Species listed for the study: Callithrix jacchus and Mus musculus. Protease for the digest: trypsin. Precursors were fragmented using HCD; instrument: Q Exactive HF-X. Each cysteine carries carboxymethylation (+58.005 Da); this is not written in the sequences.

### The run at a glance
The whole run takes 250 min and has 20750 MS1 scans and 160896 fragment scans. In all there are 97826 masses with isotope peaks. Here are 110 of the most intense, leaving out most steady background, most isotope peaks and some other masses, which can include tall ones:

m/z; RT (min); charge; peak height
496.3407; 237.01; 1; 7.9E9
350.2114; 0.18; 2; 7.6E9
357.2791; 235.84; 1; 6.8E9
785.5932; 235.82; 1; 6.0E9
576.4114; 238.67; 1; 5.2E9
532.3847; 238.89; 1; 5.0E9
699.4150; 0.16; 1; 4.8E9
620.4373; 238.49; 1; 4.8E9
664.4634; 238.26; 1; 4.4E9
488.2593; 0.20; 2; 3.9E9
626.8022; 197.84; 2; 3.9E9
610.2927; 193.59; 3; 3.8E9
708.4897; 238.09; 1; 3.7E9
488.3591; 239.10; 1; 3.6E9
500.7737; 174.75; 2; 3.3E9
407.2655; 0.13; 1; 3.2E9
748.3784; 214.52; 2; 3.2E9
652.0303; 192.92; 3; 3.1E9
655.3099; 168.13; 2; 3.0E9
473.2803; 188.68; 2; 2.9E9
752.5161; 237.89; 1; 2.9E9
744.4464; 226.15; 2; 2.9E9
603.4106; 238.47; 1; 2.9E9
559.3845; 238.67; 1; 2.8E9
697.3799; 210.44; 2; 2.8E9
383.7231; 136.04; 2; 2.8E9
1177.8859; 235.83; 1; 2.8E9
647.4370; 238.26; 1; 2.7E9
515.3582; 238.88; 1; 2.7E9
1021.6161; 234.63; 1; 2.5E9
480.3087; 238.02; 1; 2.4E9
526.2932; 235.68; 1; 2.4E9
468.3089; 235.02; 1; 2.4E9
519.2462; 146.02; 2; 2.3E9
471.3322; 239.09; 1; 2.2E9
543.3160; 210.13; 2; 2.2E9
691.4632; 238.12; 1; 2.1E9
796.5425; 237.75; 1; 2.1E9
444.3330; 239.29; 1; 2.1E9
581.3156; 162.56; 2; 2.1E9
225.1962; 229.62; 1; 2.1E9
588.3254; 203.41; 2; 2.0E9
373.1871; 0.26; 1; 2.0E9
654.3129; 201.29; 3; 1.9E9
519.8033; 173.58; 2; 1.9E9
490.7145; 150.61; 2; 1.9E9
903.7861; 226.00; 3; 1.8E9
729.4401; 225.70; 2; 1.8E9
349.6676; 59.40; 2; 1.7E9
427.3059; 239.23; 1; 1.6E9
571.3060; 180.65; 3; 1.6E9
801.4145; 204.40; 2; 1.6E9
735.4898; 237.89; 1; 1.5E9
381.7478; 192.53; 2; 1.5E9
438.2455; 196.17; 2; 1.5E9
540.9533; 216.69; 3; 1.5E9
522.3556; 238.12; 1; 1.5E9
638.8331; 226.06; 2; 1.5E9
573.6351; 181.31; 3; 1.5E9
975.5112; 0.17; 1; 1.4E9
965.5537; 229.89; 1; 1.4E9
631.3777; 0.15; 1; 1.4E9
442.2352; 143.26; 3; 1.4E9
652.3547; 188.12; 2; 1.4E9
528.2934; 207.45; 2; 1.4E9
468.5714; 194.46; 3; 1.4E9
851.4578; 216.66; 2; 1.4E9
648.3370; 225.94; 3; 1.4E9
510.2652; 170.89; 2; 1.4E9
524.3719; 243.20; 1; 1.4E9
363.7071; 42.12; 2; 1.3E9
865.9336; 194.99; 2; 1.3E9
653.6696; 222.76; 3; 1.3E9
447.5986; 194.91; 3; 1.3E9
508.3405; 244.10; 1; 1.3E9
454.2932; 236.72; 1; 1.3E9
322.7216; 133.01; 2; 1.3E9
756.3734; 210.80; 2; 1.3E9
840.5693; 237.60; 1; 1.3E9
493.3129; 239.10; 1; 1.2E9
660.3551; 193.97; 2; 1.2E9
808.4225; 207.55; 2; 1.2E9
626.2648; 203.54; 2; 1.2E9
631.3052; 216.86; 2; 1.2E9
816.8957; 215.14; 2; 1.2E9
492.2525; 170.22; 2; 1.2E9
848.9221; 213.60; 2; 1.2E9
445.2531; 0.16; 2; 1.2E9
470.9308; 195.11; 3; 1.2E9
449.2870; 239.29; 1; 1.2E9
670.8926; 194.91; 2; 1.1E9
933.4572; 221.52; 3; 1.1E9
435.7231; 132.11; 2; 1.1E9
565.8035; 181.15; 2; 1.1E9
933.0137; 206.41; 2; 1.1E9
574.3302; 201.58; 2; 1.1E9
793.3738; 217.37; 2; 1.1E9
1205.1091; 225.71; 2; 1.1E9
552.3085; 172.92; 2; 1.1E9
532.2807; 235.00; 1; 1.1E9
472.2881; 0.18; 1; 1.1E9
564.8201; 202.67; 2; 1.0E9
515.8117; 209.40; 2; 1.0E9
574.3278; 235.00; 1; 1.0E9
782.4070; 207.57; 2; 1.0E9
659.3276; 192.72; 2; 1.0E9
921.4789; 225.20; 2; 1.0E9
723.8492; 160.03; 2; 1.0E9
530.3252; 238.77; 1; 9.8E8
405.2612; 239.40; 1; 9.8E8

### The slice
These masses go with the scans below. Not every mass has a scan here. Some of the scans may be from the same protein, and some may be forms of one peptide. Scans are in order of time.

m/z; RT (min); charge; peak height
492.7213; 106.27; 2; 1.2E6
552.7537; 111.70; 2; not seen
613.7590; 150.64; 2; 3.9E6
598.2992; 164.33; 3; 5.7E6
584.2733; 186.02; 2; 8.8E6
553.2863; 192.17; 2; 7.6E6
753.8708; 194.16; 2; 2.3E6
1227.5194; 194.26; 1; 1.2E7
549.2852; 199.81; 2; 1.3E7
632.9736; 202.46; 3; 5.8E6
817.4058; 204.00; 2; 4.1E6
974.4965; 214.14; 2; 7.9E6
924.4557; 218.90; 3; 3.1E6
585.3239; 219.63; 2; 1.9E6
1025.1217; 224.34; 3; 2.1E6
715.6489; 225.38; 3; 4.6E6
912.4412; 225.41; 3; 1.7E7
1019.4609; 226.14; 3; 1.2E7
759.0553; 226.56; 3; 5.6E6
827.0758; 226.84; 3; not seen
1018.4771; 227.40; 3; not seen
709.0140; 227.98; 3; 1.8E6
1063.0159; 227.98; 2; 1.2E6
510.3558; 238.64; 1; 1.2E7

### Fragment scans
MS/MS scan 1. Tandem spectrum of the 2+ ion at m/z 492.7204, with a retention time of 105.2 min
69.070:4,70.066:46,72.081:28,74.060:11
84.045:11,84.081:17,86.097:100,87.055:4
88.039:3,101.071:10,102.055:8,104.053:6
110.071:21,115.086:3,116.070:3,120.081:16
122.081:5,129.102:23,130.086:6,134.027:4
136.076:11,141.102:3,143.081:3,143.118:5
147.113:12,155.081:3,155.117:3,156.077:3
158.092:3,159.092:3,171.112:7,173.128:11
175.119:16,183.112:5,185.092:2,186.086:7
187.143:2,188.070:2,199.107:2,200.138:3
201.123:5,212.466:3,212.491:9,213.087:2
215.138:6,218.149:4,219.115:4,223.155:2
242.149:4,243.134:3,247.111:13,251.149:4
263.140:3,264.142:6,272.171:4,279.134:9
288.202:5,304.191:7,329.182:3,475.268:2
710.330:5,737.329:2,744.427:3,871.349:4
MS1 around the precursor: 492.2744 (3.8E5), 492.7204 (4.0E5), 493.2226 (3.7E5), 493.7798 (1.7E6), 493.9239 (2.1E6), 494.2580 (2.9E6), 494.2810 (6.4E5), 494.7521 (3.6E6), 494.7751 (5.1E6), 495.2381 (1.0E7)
Best candidate: ICSFEEAK
Reliability: 0.95
Annotation:
imm E-H2O: 84.045
imm K-NH3: 84.081
imm L/I: 86.097
imm E: 102.055
imm F: 120.081
y1-H2O: 129.102
y1-NH3: 130.086
y1: 147.113
y2-H2O: 200.138
y2-NH3: 201.123
y2: 218.149
a2: 247.111
y3-H2O: 329.182
y6: 710.330
y7: 871.349

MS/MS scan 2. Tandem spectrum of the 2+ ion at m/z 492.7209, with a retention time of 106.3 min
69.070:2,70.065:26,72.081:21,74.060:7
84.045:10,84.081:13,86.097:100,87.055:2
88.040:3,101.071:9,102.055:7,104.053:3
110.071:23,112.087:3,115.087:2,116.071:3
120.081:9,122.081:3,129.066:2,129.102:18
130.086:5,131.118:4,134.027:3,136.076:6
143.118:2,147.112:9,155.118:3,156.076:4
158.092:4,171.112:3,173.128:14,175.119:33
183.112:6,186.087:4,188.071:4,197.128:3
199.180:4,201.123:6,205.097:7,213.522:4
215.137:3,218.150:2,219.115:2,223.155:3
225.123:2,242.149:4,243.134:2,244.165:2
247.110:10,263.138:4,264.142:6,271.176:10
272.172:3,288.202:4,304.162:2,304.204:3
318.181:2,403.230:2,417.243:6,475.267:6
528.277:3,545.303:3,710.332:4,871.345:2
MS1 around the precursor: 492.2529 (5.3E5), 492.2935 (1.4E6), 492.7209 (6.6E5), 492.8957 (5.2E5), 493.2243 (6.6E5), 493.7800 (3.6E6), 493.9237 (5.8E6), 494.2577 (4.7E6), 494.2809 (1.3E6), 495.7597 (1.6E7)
Same precursor as scan 1. The peaks in common include that scan's y1, y2, y6 and y7.
Best candidate: ICSFEEAK
Reliability: 0.95
Annotation:
imm E-H2O: 84.045
imm K-NH3: 84.081
imm L/I: 86.097
imm E: 102.055
imm F: 120.081
y1-H2O: 129.102
y1-NH3: 130.086
y1: 147.112
y2-NH3: 201.123
y2: 218.150
a2: 247.110
y6: 710.332
y7: 871.345

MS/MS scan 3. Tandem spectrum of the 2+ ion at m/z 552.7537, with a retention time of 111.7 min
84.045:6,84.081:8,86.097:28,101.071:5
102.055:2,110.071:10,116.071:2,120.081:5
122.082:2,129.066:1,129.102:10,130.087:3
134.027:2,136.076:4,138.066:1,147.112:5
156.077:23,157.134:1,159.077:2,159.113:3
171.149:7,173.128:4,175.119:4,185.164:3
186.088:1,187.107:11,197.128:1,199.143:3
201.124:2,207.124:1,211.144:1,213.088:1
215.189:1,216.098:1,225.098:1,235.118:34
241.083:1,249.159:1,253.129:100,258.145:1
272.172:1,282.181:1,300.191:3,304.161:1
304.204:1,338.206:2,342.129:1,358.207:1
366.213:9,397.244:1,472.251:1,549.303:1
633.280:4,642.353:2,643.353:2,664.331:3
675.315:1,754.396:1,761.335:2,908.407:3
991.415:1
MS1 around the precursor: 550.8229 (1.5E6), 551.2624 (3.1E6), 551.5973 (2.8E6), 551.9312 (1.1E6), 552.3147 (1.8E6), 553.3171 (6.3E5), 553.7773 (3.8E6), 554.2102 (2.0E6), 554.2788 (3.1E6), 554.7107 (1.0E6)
Best candidate: ISNDCELPR
Reliability: 0.90
Annotation:
imm E-H2O: 84.045
imm L/I: 86.097
imm E: 102.055
a2: 173.128
y1: 175.119
b2: 201.124
y2: 272.172
y5: 675.315
y8: 991.415

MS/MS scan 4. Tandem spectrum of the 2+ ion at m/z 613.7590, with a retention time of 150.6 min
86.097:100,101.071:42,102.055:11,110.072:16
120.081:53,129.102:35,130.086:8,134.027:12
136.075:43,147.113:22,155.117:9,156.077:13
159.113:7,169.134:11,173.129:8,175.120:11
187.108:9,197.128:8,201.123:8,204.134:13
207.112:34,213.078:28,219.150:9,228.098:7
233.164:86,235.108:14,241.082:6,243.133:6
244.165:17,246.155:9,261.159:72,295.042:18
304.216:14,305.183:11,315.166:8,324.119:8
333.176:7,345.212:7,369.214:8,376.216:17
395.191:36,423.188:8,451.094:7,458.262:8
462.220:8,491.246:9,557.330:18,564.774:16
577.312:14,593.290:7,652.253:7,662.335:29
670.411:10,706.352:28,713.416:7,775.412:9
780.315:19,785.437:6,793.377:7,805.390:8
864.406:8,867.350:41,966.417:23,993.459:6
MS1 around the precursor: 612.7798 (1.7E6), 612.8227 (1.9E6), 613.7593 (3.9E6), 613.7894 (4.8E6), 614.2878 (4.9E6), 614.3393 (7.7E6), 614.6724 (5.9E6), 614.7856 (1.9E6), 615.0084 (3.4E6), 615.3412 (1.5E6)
Best candidate: CCQISIEEGK selected as M+1
Reliability: 0.90
Annotation:
imm L/I: 86.097
imm Q: 101.071
imm E: 102.055
y1-H2O: 129.102
y1-NH3: 130.086
a1: 134.027
y1: 147.113
y2-NH3: 187.108
y2: 204.134
a2: 295.042
y3-H2O: 315.166
y3: 333.176
b3: 451.094
y4: 462.220
y6: 662.335
y7: 775.412

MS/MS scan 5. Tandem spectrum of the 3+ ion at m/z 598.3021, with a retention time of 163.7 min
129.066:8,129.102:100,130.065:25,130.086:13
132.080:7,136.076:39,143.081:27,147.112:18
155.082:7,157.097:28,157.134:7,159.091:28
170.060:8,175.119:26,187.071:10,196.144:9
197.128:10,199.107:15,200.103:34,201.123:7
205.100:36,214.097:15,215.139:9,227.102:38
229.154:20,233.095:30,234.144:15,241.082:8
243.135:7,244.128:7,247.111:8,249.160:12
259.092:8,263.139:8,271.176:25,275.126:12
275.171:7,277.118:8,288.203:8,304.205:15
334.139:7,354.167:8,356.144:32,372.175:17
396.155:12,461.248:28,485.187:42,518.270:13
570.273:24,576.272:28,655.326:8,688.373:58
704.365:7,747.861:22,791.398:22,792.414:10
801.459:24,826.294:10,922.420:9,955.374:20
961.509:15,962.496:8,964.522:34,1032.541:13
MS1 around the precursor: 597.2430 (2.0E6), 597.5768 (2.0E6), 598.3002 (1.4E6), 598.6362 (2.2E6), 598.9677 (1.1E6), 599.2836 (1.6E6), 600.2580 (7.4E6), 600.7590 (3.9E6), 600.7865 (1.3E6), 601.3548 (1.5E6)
Best candidate: no reliable match

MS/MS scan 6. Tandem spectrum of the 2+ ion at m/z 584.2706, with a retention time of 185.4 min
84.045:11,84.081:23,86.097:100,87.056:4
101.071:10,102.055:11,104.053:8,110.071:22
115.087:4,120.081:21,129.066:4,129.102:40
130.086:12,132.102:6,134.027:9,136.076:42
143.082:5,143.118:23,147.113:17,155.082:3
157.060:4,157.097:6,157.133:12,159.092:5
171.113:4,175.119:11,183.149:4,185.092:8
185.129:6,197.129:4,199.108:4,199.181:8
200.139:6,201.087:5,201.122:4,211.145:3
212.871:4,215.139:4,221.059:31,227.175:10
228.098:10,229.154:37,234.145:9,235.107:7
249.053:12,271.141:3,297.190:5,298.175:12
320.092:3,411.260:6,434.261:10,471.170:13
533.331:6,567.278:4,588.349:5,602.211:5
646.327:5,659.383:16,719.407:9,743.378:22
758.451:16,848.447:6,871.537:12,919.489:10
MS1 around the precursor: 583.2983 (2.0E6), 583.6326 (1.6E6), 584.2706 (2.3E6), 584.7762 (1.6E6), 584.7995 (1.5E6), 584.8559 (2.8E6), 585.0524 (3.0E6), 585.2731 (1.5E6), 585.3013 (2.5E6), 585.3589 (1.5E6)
Best candidate: SCAEWVSLSK
Reliability: 0.99
Annotation:
imm E-H2O: 84.045
imm K-NH3: 84.081
imm L/I: 86.097
imm E: 102.055
y1-H2O: 129.102
y1-NH3: 130.086
y1: 147.113
imm W: 159.092
a2: 221.059
y2: 234.145
b2: 249.053
b3: 320.092
y4: 434.261
y5: 533.331
y6: 719.407
y7: 848.447
y8: 919.489
Likely interfering peptide: SPILVATAVAAR/2 at m/z 584.86, with y1 175.119, b2 185.092, b3 298.175, b4 411.260, y6 588.349, y7 659.383, y8 758.451, y9 871.537

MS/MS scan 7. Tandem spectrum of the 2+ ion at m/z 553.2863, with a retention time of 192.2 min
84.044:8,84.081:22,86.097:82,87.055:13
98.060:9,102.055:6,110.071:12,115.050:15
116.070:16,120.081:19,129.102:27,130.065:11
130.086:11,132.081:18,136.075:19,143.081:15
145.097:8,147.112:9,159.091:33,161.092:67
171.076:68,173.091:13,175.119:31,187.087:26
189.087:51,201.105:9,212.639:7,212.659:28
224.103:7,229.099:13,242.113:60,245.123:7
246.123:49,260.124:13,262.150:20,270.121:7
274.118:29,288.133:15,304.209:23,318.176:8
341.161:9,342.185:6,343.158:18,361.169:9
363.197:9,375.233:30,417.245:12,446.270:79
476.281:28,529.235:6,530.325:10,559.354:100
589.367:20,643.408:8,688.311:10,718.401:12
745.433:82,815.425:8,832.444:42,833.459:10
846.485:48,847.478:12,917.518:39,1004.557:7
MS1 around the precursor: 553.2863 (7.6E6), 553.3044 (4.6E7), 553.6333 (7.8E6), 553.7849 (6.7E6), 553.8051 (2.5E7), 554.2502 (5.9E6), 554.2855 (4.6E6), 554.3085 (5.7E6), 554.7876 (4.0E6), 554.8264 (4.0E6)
Best candidate: SWNEILTSR
Reliability: 0.99
Annotation:
imm E-H2O: 84.044
imm L/I: 86.097
imm N: 87.055
imm E: 102.055
imm W: 159.091
y1: 175.119
y2-NH3: 245.123
a2: 246.123
y2: 262.150
b2: 274.118
y3: 363.197
y4: 476.281
y5: 589.367
y6: 718.401
y7-NH3: 815.425
y7: 832.444

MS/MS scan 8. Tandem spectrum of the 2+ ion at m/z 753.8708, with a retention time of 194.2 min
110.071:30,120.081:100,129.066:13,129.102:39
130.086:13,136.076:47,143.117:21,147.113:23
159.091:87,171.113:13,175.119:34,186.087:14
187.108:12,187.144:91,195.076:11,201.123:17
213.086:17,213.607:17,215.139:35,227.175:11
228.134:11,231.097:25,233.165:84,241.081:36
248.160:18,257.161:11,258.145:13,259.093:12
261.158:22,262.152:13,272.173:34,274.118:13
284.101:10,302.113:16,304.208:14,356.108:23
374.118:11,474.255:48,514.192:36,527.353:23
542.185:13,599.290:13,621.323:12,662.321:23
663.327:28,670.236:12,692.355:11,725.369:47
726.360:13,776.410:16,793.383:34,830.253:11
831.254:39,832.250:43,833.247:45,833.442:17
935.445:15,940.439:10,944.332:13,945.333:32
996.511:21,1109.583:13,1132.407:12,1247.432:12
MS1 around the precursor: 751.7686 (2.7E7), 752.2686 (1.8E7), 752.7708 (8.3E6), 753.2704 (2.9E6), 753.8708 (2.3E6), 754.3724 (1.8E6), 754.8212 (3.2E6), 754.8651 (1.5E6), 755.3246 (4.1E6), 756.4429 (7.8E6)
Best candidate: TIEDLNEAFPETK
Reliability: 0.99
Annotation:
imm F: 120.081
y1-H2O: 129.102
y1-NH3: 130.086
y1: 147.113
a2: 187.144
b2: 215.139
y2: 248.160
y4: 474.255
y5: 621.323
y6: 692.355
y8: 935.445

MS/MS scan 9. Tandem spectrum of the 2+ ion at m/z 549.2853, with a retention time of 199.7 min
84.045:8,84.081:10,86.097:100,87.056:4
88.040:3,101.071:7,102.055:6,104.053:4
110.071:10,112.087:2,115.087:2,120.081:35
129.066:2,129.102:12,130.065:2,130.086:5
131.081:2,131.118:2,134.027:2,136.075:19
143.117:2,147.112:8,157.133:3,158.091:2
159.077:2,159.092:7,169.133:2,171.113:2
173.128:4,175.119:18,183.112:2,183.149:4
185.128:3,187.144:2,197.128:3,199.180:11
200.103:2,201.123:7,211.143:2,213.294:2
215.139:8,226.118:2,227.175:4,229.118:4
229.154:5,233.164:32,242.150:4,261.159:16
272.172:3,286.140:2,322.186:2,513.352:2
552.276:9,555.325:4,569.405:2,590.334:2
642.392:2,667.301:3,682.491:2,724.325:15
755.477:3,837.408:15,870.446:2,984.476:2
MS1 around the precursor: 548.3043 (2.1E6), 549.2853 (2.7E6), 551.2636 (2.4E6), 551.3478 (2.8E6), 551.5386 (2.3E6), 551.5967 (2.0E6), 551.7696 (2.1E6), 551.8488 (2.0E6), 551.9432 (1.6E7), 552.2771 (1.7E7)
Best candidate: LFLGDYVDR
Reliability: 0.99
Annotation:
imm L/I: 86.097
imm D: 88.040
imm R-NH3: 112.087
imm F: 120.081
imm Y: 136.075
int. LG-CO: 143.117
y1-NH3: 158.091
int. LG: 171.113
y1: 175.119
a2: 233.164
b2: 261.159
int. LGD: 286.140
y4: 552.276
y5: 667.301
y6: 724.325
y7: 837.408
y8: 984.476

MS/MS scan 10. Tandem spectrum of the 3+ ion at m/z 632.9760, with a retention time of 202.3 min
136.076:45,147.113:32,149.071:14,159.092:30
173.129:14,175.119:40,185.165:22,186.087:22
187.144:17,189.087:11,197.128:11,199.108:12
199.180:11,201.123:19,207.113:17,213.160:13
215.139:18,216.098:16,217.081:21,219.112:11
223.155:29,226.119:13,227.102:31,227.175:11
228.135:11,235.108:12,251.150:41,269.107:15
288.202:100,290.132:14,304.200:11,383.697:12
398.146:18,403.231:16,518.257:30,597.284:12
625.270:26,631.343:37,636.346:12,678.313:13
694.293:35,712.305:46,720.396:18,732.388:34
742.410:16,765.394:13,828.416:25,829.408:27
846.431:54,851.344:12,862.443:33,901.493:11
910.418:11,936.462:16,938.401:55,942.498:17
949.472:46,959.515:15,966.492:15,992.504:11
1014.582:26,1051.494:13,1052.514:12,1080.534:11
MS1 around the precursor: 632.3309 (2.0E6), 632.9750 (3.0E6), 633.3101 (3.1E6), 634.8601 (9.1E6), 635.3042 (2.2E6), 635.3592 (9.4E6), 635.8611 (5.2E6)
Best candidate: CVHGGLSPEINTLDDIR
Reliability: 0.99
Annotation:
int. LS-CO: 173.129
y1: 175.119
int. TL-CO: 187.144
int. TL-H2O: 197.128
int. PE-CO: 199.108
int. LS: 201.123
int. TL: 215.139
int. NT: 216.098
int. PE: 227.102
int. IN: 228.135
y2: 288.202
b3: 398.146
y3: 403.231
y4: 518.257
a6: 597.284
b6: 625.270
y5: 631.343
b7-H2O: 694.293
b7: 712.305
y6: 732.388
y7-H2O: 828.416
y7-NH3: 829.408
y7: 846.431
b9: 938.401
y8-NH3: 942.498
y8: 959.515
b10: 1051.494

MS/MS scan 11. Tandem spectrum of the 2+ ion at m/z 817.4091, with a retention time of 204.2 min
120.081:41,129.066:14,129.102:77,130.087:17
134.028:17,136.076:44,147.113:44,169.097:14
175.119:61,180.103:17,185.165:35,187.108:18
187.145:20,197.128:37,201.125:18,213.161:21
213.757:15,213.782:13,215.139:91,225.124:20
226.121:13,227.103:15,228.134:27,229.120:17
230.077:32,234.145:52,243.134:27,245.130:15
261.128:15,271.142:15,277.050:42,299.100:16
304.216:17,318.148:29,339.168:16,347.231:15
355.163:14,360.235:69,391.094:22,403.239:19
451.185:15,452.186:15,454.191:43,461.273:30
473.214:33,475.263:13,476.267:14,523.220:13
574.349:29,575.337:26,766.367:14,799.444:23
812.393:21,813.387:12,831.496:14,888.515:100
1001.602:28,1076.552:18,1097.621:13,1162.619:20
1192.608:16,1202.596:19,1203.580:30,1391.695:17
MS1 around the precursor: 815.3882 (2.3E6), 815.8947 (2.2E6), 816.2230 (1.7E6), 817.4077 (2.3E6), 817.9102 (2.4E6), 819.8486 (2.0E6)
Best candidate: EINDCIGGTVLNISK
Reliability: 0.99
Annotation:
y1-H2O: 129.102
y1-NH3: 130.087
y1: 147.113
a2: 215.139
b2-H2O: 225.124
int. IGG: 228.134
y2: 234.145
b2: 243.134
b3-H2O: 339.168
y3: 347.231
int. NDC: 391.094
b4-H2O: 454.191
y4: 461.273
y5: 574.349
y8: 831.496
y9: 888.515
y10: 1001.602
y11: 1162.619
y13: 1391.695

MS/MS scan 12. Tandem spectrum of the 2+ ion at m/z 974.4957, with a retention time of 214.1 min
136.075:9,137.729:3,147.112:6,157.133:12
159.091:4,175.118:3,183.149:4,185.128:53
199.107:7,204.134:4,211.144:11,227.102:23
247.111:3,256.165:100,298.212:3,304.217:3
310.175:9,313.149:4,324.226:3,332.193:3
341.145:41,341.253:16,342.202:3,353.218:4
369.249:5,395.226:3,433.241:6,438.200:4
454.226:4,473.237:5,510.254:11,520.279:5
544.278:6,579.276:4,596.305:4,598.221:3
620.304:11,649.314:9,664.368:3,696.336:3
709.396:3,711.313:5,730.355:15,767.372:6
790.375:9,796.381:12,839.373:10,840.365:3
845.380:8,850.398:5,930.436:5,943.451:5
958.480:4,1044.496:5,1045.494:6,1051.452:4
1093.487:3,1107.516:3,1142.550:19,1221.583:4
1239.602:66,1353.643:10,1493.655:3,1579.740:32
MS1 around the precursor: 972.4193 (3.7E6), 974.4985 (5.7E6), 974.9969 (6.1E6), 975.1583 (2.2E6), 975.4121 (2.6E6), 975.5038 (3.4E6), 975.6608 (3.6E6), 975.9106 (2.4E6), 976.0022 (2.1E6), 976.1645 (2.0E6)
Best candidate: LAALPENPPSIDWAYYK
Reliability: 0.99
Annotation:
imm Y: 136.075
y1: 147.112
a2: 157.133
imm W: 159.091
int. LP-CO: 183.149
b2: 185.128
int. PE-CO: 199.107
int. LP: 211.144
int. PE: 227.102
b3: 256.165
y2: 310.175
int. PEN: 341.145
a4: 341.253
int. AALP: 353.218
b4: 369.249
int. PPSI: 395.226
int. PENP: 438.200
int. LPEN: 454.226
y3: 473.237
int. PPSID: 510.254
y4: 544.278
y10²⁺: 620.304
int. PPSIDW: 696.336
y5: 730.355
y13²⁺: 790.375
y6: 845.380
y8: 1045.494
y9: 1142.550
y10-H2O: 1221.583
y10: 1239.602
y11: 1353.643
y13: 1579.740

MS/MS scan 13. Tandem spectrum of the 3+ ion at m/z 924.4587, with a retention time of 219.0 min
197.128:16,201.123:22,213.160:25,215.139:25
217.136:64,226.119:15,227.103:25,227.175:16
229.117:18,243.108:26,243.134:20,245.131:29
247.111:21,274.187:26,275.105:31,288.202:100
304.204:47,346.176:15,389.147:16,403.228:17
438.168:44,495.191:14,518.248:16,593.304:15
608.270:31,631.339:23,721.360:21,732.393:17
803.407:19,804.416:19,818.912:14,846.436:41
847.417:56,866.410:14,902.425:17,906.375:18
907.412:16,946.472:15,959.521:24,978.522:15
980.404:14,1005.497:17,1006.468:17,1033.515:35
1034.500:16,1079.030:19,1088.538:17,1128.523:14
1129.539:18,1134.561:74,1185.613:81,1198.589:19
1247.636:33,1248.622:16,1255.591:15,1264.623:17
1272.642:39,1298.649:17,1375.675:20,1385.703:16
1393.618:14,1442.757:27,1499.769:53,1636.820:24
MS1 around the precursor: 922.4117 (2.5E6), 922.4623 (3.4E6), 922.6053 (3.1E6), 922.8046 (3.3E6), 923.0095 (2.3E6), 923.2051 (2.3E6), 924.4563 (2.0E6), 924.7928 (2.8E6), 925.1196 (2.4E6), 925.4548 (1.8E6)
Against scan 10, the neutral mass is about 874.45 Da heavier. Recurring here: that scan's y2, y3, y4, y5, y6, y7 and y8.
Best candidate: LMNQQFLCVHGGLSPEINTLDDIR
Reliability: 0.99
Annotation:
int. TL-H2O: 197.128
int. LS: 201.123
int. TL: 215.139
a2: 217.136
int. PE: 227.103
int. LD: 229.117
int. NQ: 243.108
int. EI: 243.134
b2: 245.131
int. LC-CO: 247.111
int. LC: 275.105
y2: 288.202
y3: 403.228
y4: 518.248
y10²⁺: 593.304
y5: 631.339
y6: 732.393
y15²⁺: 818.912
y7: 846.436
y8: 959.521
y18²⁺: 1005.497
y19²⁺: 1079.030
y9: 1088.538
y20-NH3²⁺: 1134.561
y10: 1185.613
y21-NH3²⁺: 1198.589
y11-NH3: 1255.591
y11: 1272.642
y12: 1385.703
y13: 1442.757
y14: 1499.769
y15: 1636.820

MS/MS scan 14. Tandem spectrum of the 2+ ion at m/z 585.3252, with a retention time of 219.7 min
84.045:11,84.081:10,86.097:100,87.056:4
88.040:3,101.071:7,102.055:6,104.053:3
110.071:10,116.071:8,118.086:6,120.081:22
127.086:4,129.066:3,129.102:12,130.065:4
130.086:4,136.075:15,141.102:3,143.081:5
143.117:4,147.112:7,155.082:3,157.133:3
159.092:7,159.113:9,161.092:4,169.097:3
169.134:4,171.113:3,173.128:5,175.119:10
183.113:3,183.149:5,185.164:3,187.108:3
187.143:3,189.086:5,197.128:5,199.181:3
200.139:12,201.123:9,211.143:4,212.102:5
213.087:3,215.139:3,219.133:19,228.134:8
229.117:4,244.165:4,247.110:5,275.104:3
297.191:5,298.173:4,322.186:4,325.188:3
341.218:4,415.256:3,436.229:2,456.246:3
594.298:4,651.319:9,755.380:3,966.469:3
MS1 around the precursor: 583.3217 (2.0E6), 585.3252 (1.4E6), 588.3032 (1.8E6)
Best candidate: NLLDIDAPVTV
Reliability: 0.99
Annotation:
imm L/I: 86.097
a1: 87.056
imm D: 88.040
y1: 118.086
a2: 200.139
y2-H2O: 201.123
y2: 219.133
b2: 228.134
int. PVT: 298.173
b3: 341.218
y4: 415.256
b4: 456.246
b7: 755.380

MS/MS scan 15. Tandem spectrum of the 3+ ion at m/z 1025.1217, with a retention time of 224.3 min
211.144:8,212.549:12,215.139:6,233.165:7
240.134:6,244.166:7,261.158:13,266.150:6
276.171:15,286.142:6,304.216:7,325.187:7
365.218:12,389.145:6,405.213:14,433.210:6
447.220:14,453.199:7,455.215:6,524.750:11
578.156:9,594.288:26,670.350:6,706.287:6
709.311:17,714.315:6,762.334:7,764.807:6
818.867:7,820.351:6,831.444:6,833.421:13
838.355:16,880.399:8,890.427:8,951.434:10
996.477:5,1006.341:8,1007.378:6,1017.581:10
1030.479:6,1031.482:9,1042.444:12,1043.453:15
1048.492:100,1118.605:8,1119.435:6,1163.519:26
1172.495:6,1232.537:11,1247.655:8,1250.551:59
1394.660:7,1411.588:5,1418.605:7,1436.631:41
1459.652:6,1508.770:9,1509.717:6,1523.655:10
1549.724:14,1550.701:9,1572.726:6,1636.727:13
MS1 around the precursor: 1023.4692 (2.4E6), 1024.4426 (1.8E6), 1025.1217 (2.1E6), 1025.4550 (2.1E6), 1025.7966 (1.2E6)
Best candidate: FKEPPAYGPM(ox)CDILWSDPLEDFGNEK selected as M+1
Reliability: 0.99
Annotation:
int. PL: 211.144
int. PPA: 266.150
b2: 276.171
int. WSD: 389.145
b3: 405.213
y4: 447.220
int. DPLE: 455.215
y9²⁺: 524.750
y5: 594.288
b6: 670.350
y6: 709.311
b13²⁺: 762.334
b14²⁺: 818.867
y7-H2O: 820.351
b7: 833.421
y7: 838.355
y15-H2O²⁺: 880.399
b8: 890.427
y8: 951.434
y9-H2O: 1030.479
y9-NH3: 1031.482
y17²⁺: 1043.453
y9: 1048.492
y10: 1163.519
y11-H2O: 1232.537
y11: 1250.551
y12-H2O: 1418.605
y12: 1436.631
b13-CH4SO: 1459.652
b13: 1523.655
y13: 1549.724
b14: 1636.727

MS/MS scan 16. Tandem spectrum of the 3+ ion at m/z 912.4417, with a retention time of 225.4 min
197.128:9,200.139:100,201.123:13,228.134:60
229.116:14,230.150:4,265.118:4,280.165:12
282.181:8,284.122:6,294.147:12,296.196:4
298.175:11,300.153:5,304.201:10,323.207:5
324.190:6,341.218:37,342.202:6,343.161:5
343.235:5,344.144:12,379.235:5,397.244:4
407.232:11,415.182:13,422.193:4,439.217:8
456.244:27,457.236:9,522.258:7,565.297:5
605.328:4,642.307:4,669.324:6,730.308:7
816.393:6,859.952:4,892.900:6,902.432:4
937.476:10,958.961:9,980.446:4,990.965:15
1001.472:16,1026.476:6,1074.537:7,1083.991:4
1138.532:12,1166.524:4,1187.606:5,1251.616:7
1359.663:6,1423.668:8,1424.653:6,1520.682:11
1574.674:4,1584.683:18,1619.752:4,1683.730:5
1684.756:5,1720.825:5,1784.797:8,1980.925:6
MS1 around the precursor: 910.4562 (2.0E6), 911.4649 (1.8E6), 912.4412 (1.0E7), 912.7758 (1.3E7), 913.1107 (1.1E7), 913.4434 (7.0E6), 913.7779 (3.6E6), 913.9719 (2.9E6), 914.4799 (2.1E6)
Against scan 14, the neutral mass is about 1565.67 Da heavier. Shared peaks include scan 14's b2, b3 and b4. Moved by the same mass: scan 14's y1 to 1683.730 (y14 here), y2 to 1784.797 (y15 here), y4 to 1980.925 (y17 here).
Best candidate: NLLDIDAPVTVCGDIHGQFFDLM(ox)K
Reliability: 0.99
Annotation:
int. PV: 197.128
a2: 200.139
int. VT: 201.123
b2: 228.134
int. LD: 229.116
y2-CH4SO: 230.150
int. PVT-H2O: 280.165
int. DAP: 284.122
y2: 294.147
int. PVT: 298.175
int. IDA: 300.153
b3-H2O: 323.207
b3-NH3: 324.190
b3: 341.218
int. LLD: 342.202
y3-CH4SO: 343.235
int. DID: 344.144
int. PVTV: 397.244
y3: 407.232
int. DIDA: 415.182
b4-NH3: 439.217
b4: 456.244
y4: 522.258
y5-CH4SO: 605.328
y5: 669.324
y6: 816.393
y15²⁺: 892.900
y8-CH4SO: 937.476
y17-CH4SO²⁺: 958.961
y17²⁺: 990.965
y8: 1001.472
y18²⁺: 1026.476
y9-CH4SO: 1074.537
y19²⁺: 1083.991
y9: 1138.532
y10: 1251.616
y12-CH4SO: 1359.663
y12: 1423.668
y13-CH4SO: 1520.682
y13: 1584.683
y14-CH4SO: 1619.752
y14: 1683.730
y15: 1784.797
y17: 1980.925

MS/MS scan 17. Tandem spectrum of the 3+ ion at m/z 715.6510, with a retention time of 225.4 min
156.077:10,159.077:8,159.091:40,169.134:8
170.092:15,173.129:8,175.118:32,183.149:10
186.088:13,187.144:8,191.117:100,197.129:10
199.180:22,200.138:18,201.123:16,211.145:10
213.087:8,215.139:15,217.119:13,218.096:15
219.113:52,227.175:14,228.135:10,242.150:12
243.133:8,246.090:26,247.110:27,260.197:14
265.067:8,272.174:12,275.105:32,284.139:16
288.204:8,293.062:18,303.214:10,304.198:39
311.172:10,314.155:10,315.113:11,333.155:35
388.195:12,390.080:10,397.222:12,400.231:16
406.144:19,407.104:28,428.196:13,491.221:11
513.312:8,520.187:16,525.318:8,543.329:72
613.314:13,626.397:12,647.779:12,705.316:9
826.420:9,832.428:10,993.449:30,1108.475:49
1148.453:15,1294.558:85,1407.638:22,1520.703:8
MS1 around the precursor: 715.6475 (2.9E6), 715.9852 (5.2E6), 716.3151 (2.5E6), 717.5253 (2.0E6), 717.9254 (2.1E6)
Best candidate: FANMCLIWDCCKPWLK
Reliability: 0.99
Annotation:
imm W: 159.091
int. AN: 186.088
a2: 191.117
int. LI-CO: 199.180
int. NM-CO: 218.096
b2: 219.113
int. LI: 227.175
int. NM: 246.090
int. CL-CO: 247.110
y2: 260.197
int. MC-CO: 265.067
int. CL: 275.105
int. PW: 284.139
int. MC: 293.062
b3: 333.155
int. PWL: 397.222
int. MCL: 406.144
int. NMC: 407.104
int. NMCL: 520.187
y4-H2O: 525.318
y4: 543.329
y9²⁺: 647.779
y6: 832.428
y7: 993.449
y8: 1108.475
y9: 1294.558
y10: 1407.638
y11: 1520.703

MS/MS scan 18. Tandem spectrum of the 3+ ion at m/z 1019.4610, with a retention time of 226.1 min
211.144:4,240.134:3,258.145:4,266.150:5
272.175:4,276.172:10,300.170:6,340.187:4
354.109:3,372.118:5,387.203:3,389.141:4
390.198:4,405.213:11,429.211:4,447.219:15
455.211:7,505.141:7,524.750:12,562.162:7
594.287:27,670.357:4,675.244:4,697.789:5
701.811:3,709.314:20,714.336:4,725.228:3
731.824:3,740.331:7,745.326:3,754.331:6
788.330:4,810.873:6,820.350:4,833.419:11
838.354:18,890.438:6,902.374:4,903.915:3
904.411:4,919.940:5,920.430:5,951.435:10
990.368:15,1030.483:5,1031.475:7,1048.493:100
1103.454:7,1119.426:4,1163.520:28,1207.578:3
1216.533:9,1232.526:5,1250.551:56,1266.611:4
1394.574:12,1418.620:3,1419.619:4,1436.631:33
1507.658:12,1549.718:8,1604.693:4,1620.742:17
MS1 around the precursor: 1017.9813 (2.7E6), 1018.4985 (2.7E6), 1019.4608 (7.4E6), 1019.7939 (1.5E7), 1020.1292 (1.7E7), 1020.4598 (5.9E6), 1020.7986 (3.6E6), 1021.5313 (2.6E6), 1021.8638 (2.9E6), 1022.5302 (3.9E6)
Best candidate: FKEPPAYGPMCDILWSDPLEDFGNEK
Reliability: 0.99
Annotation:
int. PL: 211.144
y2-H2O: 258.145
int. PPA: 266.150
int. LW-CO: 272.175
b2: 276.172
int. LW: 300.170
int. PLE: 340.187
b3-H2O: 387.203
y3: 390.198
b3: 405.213
y4-H2O: 429.211
y4: 447.219
int. DPLE: 455.211
int. PMCD: 505.141
y9²⁺: 524.750
y5: 594.287
b6: 670.357
b12²⁺: 697.789
y6: 709.314
b13-H2O²⁺: 745.326
b13²⁺: 754.331
b14²⁺: 810.873
y7-H2O: 820.350
b7: 833.419
y7: 838.354
b8: 890.438
b15²⁺: 903.915
b15²⁺ M+1: 904.411
y8: 951.435
y9-H2O: 1030.483
y9-NH3: 1031.475
y9: 1048.493
y10: 1163.520
y11: 1250.551
b12: 1394.574
y12-H2O: 1418.620
y12-H2O M+1: 1419.619
y12: 1436.631
b13: 1507.658
y13: 1549.718
b14: 1620.742

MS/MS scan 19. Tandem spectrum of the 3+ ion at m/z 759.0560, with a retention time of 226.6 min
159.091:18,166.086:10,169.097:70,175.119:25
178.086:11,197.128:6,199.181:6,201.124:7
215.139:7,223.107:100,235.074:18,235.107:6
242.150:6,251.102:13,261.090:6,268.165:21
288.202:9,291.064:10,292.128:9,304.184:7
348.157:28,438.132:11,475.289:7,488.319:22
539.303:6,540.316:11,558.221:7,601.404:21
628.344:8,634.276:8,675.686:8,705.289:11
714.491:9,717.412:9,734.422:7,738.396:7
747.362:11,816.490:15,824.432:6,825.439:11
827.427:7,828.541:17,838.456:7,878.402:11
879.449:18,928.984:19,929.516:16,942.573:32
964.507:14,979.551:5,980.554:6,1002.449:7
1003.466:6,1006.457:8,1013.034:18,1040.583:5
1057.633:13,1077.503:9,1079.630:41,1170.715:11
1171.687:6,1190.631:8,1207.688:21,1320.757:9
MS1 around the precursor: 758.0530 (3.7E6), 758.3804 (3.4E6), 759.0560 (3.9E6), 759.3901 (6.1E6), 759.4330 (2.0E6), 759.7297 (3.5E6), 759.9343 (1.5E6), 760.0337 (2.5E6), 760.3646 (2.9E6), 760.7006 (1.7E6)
Best candidate: SYPAVCEFLQHNNLLSILR
Reliability: 0.99
Annotation:
int. PA: 169.097
y1: 175.119
int. LS: 201.124
a2: 223.107
int. LQ: 242.150
b2: 251.102
int. VC: 261.090
int. PAV: 268.165
y2: 288.202
int. CE: 291.064
b3: 348.157
int. CEF: 438.132
y4: 488.319
y9²⁺: 540.316
int. PAVCE: 558.221
y5: 601.404
y17³⁺: 675.686
int. PAVCEF: 705.289
y6: 714.491
y12²⁺: 734.422
y7: 828.541
y14²⁺: 879.449
y15²⁺: 928.984
y8: 942.573
y16²⁺: 964.507
y17²⁺: 1013.034
y9: 1079.630
y10: 1207.688
y11: 1320.757

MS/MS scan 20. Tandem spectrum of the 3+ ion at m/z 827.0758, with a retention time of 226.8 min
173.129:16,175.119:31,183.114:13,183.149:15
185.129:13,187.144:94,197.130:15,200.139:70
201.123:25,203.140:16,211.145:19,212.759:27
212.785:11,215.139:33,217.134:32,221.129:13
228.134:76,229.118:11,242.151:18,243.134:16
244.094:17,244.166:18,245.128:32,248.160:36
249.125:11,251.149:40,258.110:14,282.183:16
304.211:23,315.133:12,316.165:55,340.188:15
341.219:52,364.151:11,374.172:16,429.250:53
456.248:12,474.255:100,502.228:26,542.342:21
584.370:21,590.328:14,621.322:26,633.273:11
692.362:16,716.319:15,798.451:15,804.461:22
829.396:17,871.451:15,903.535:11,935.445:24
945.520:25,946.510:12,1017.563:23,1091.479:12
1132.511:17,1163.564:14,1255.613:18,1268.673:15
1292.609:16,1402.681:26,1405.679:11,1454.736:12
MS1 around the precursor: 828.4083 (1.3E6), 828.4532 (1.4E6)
Compared with scan 8, this peptide measures about 972.48 Da heavier. Shared peaks include that scan's y2, y4, y5, y6 and y8.
Best candidate: NLIPFEQMTIEDLNEAFPETK
Reliability: 0.99
Annotation:
a2: 200.139
b2: 228.134
y4-NH3²⁺: 229.118
y2: 248.160
int. AFP: 316.165
b3: 341.219
int. PFE: 374.172
y4-H2O: 456.248
y4: 474.255
int. PFEQ: 502.228
y5: 621.322
int. PFEQM: 633.273
y6: 692.362
y8: 935.445
y10: 1163.564
y11: 1292.609
y12: 1405.679

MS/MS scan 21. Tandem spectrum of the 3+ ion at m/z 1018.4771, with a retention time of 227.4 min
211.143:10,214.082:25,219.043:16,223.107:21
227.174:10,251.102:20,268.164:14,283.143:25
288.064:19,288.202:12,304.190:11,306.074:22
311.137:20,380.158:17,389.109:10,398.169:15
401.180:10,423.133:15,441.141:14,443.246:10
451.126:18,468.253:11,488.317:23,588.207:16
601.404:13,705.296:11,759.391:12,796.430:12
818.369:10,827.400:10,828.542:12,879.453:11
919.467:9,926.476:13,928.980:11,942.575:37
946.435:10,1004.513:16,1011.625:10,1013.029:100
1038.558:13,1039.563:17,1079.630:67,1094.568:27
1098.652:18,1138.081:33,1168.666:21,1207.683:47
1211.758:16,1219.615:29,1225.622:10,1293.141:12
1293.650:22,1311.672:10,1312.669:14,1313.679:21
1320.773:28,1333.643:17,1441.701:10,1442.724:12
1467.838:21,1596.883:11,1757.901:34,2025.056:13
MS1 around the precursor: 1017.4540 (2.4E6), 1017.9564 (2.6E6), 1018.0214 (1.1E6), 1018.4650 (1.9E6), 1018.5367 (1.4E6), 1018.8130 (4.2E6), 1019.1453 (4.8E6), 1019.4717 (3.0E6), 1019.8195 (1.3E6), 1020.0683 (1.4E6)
Compared with scan 19, this peptide measures about 778.26 Da heavier. Recurring here: that scan's y7, y8, y9, y10, y11, y14²⁺, y15²⁺ and y17²⁺.
Best candidate: GCSYFYSYPAVCEFLQHNNLLSILR
Reliability: 0.99
Annotation:
b2: 219.043
int. SY-CO: 223.107
int. LL: 227.174
int. SY: 251.102
int. PAV: 268.164
int. YF-CO: 283.143
b3-H2O: 288.064
y2: 288.202
b3: 306.074
int. YF: 311.137
int. SYF-H2O: 380.158
int. SYF: 398.169
b4-H2O: 451.126
y4: 488.317
y5: 601.404
y7: 828.542
y14²⁺: 879.453
y15²⁺: 928.980
y8: 942.575
y17-NH3²⁺: 1004.513
y17²⁺: 1013.029
y9: 1079.630
y18²⁺: 1094.568
y19²⁺: 1138.081
y10: 1207.683
y20²⁺: 1219.615
y21²⁺: 1293.141
y21²⁺ M+1: 1293.650
y11: 1320.773
y12: 1467.838
y13: 1596.883
y14: 1757.901
y17: 2025.056

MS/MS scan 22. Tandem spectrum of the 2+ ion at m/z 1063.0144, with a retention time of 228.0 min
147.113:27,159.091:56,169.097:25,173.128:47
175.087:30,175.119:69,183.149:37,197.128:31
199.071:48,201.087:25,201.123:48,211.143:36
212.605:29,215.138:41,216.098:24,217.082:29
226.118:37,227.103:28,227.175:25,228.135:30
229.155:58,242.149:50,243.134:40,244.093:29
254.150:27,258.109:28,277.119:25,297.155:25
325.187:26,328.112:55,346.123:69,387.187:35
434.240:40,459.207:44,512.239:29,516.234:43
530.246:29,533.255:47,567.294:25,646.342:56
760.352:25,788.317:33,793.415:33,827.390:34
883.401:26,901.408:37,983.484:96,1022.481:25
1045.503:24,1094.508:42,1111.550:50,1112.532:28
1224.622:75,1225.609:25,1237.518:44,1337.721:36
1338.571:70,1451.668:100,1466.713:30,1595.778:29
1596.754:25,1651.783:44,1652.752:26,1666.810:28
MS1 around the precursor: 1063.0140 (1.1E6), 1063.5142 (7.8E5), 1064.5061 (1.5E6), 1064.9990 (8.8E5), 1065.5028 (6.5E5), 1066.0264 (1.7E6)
Best candidate: AMSIASILTNTMEELEESR
Reliability: 0.90
Annotation:
a2: 175.087
y1: 175.119
y11: 1338.571
y12: 1451.668
y14: 1651.783

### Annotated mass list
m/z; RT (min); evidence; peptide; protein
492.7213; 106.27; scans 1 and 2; ICSFEEAK; a variant or close relative of PPP3CA
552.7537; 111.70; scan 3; ISNDCELPR; SCN2A
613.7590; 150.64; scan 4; CCQISIEEGK selected as M+1; SCN2A
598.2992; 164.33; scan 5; unassigned; -
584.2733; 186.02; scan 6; SCAEWVSLSK; ATP5H
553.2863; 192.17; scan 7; SWNEILTSR; ATP5H
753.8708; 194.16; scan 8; TIEDLNEAFPETK; ATP5H
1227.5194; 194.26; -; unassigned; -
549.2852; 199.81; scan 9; LFLGDYVDR; PPP3CA (or a close relative)
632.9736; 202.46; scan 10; CVHGGLSPEINTLDDIR; PPP3CA
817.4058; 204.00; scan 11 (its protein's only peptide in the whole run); EINDCIGGTVLNISK; RSL1D1 (rests on one peptide)
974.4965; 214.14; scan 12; LAALPENPPSIDWAYYK; ATP5H
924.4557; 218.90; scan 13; LMNQQFLCVHGGLSPEINTLDDIR; PPP3CA
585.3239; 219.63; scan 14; NLLDIDAPVTV; PPP3CA
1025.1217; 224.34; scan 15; FKEPPAYGPM(ox)CDILWSDPLEDFGNEK selected as M+1; PPP3CA
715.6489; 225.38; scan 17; FANMCLIWDCCKPWLK; SCN2A
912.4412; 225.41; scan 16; NLLDIDAPVTVCGDIHGQFFDLM(ox)K; PPP3CA
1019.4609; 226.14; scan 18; FKEPPAYGPMCDILWSDPLEDFGNEK; PPP3CA
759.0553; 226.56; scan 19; SYPAVCEFLQHNNLLSILR; PPP3CA
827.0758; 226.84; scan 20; NLIPFEQMTIEDLNEAFPETK; ATP5H
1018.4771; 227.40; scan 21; GCSYFYSYPAVCEFLQHNNLLSILR; PPP3CA
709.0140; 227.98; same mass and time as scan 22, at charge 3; AMSIASILTNTMEELEESR; SCN2A
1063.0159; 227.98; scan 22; AMSIASILTNTMEELEESR; SCN2A
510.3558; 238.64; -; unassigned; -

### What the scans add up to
- Scans 1, 2, 9, 10, 13, 14, 15, 16, 18, 19 and 21: 9 peptides of Serine/threonine-protein phosphatase (PPP3CA, U3B0P1) or of its close relatives.
- Scans 3, 4, 17 and 22: 4 peptides of Sodium channel protein (SCN2A, F7IQA8). These scans cover residues 704-722, 732-747, 914-922 and 1181-1190 of its 2063 residues.
- Scans 6, 7, 8, 12 and 20: 5 peptides of ATP synthase peripheral stalk subunit d, mitochondrial (ATP5H, U3ECF9). These scans cover residues 33-58, 100-109 and 124-144 of its 161 residues.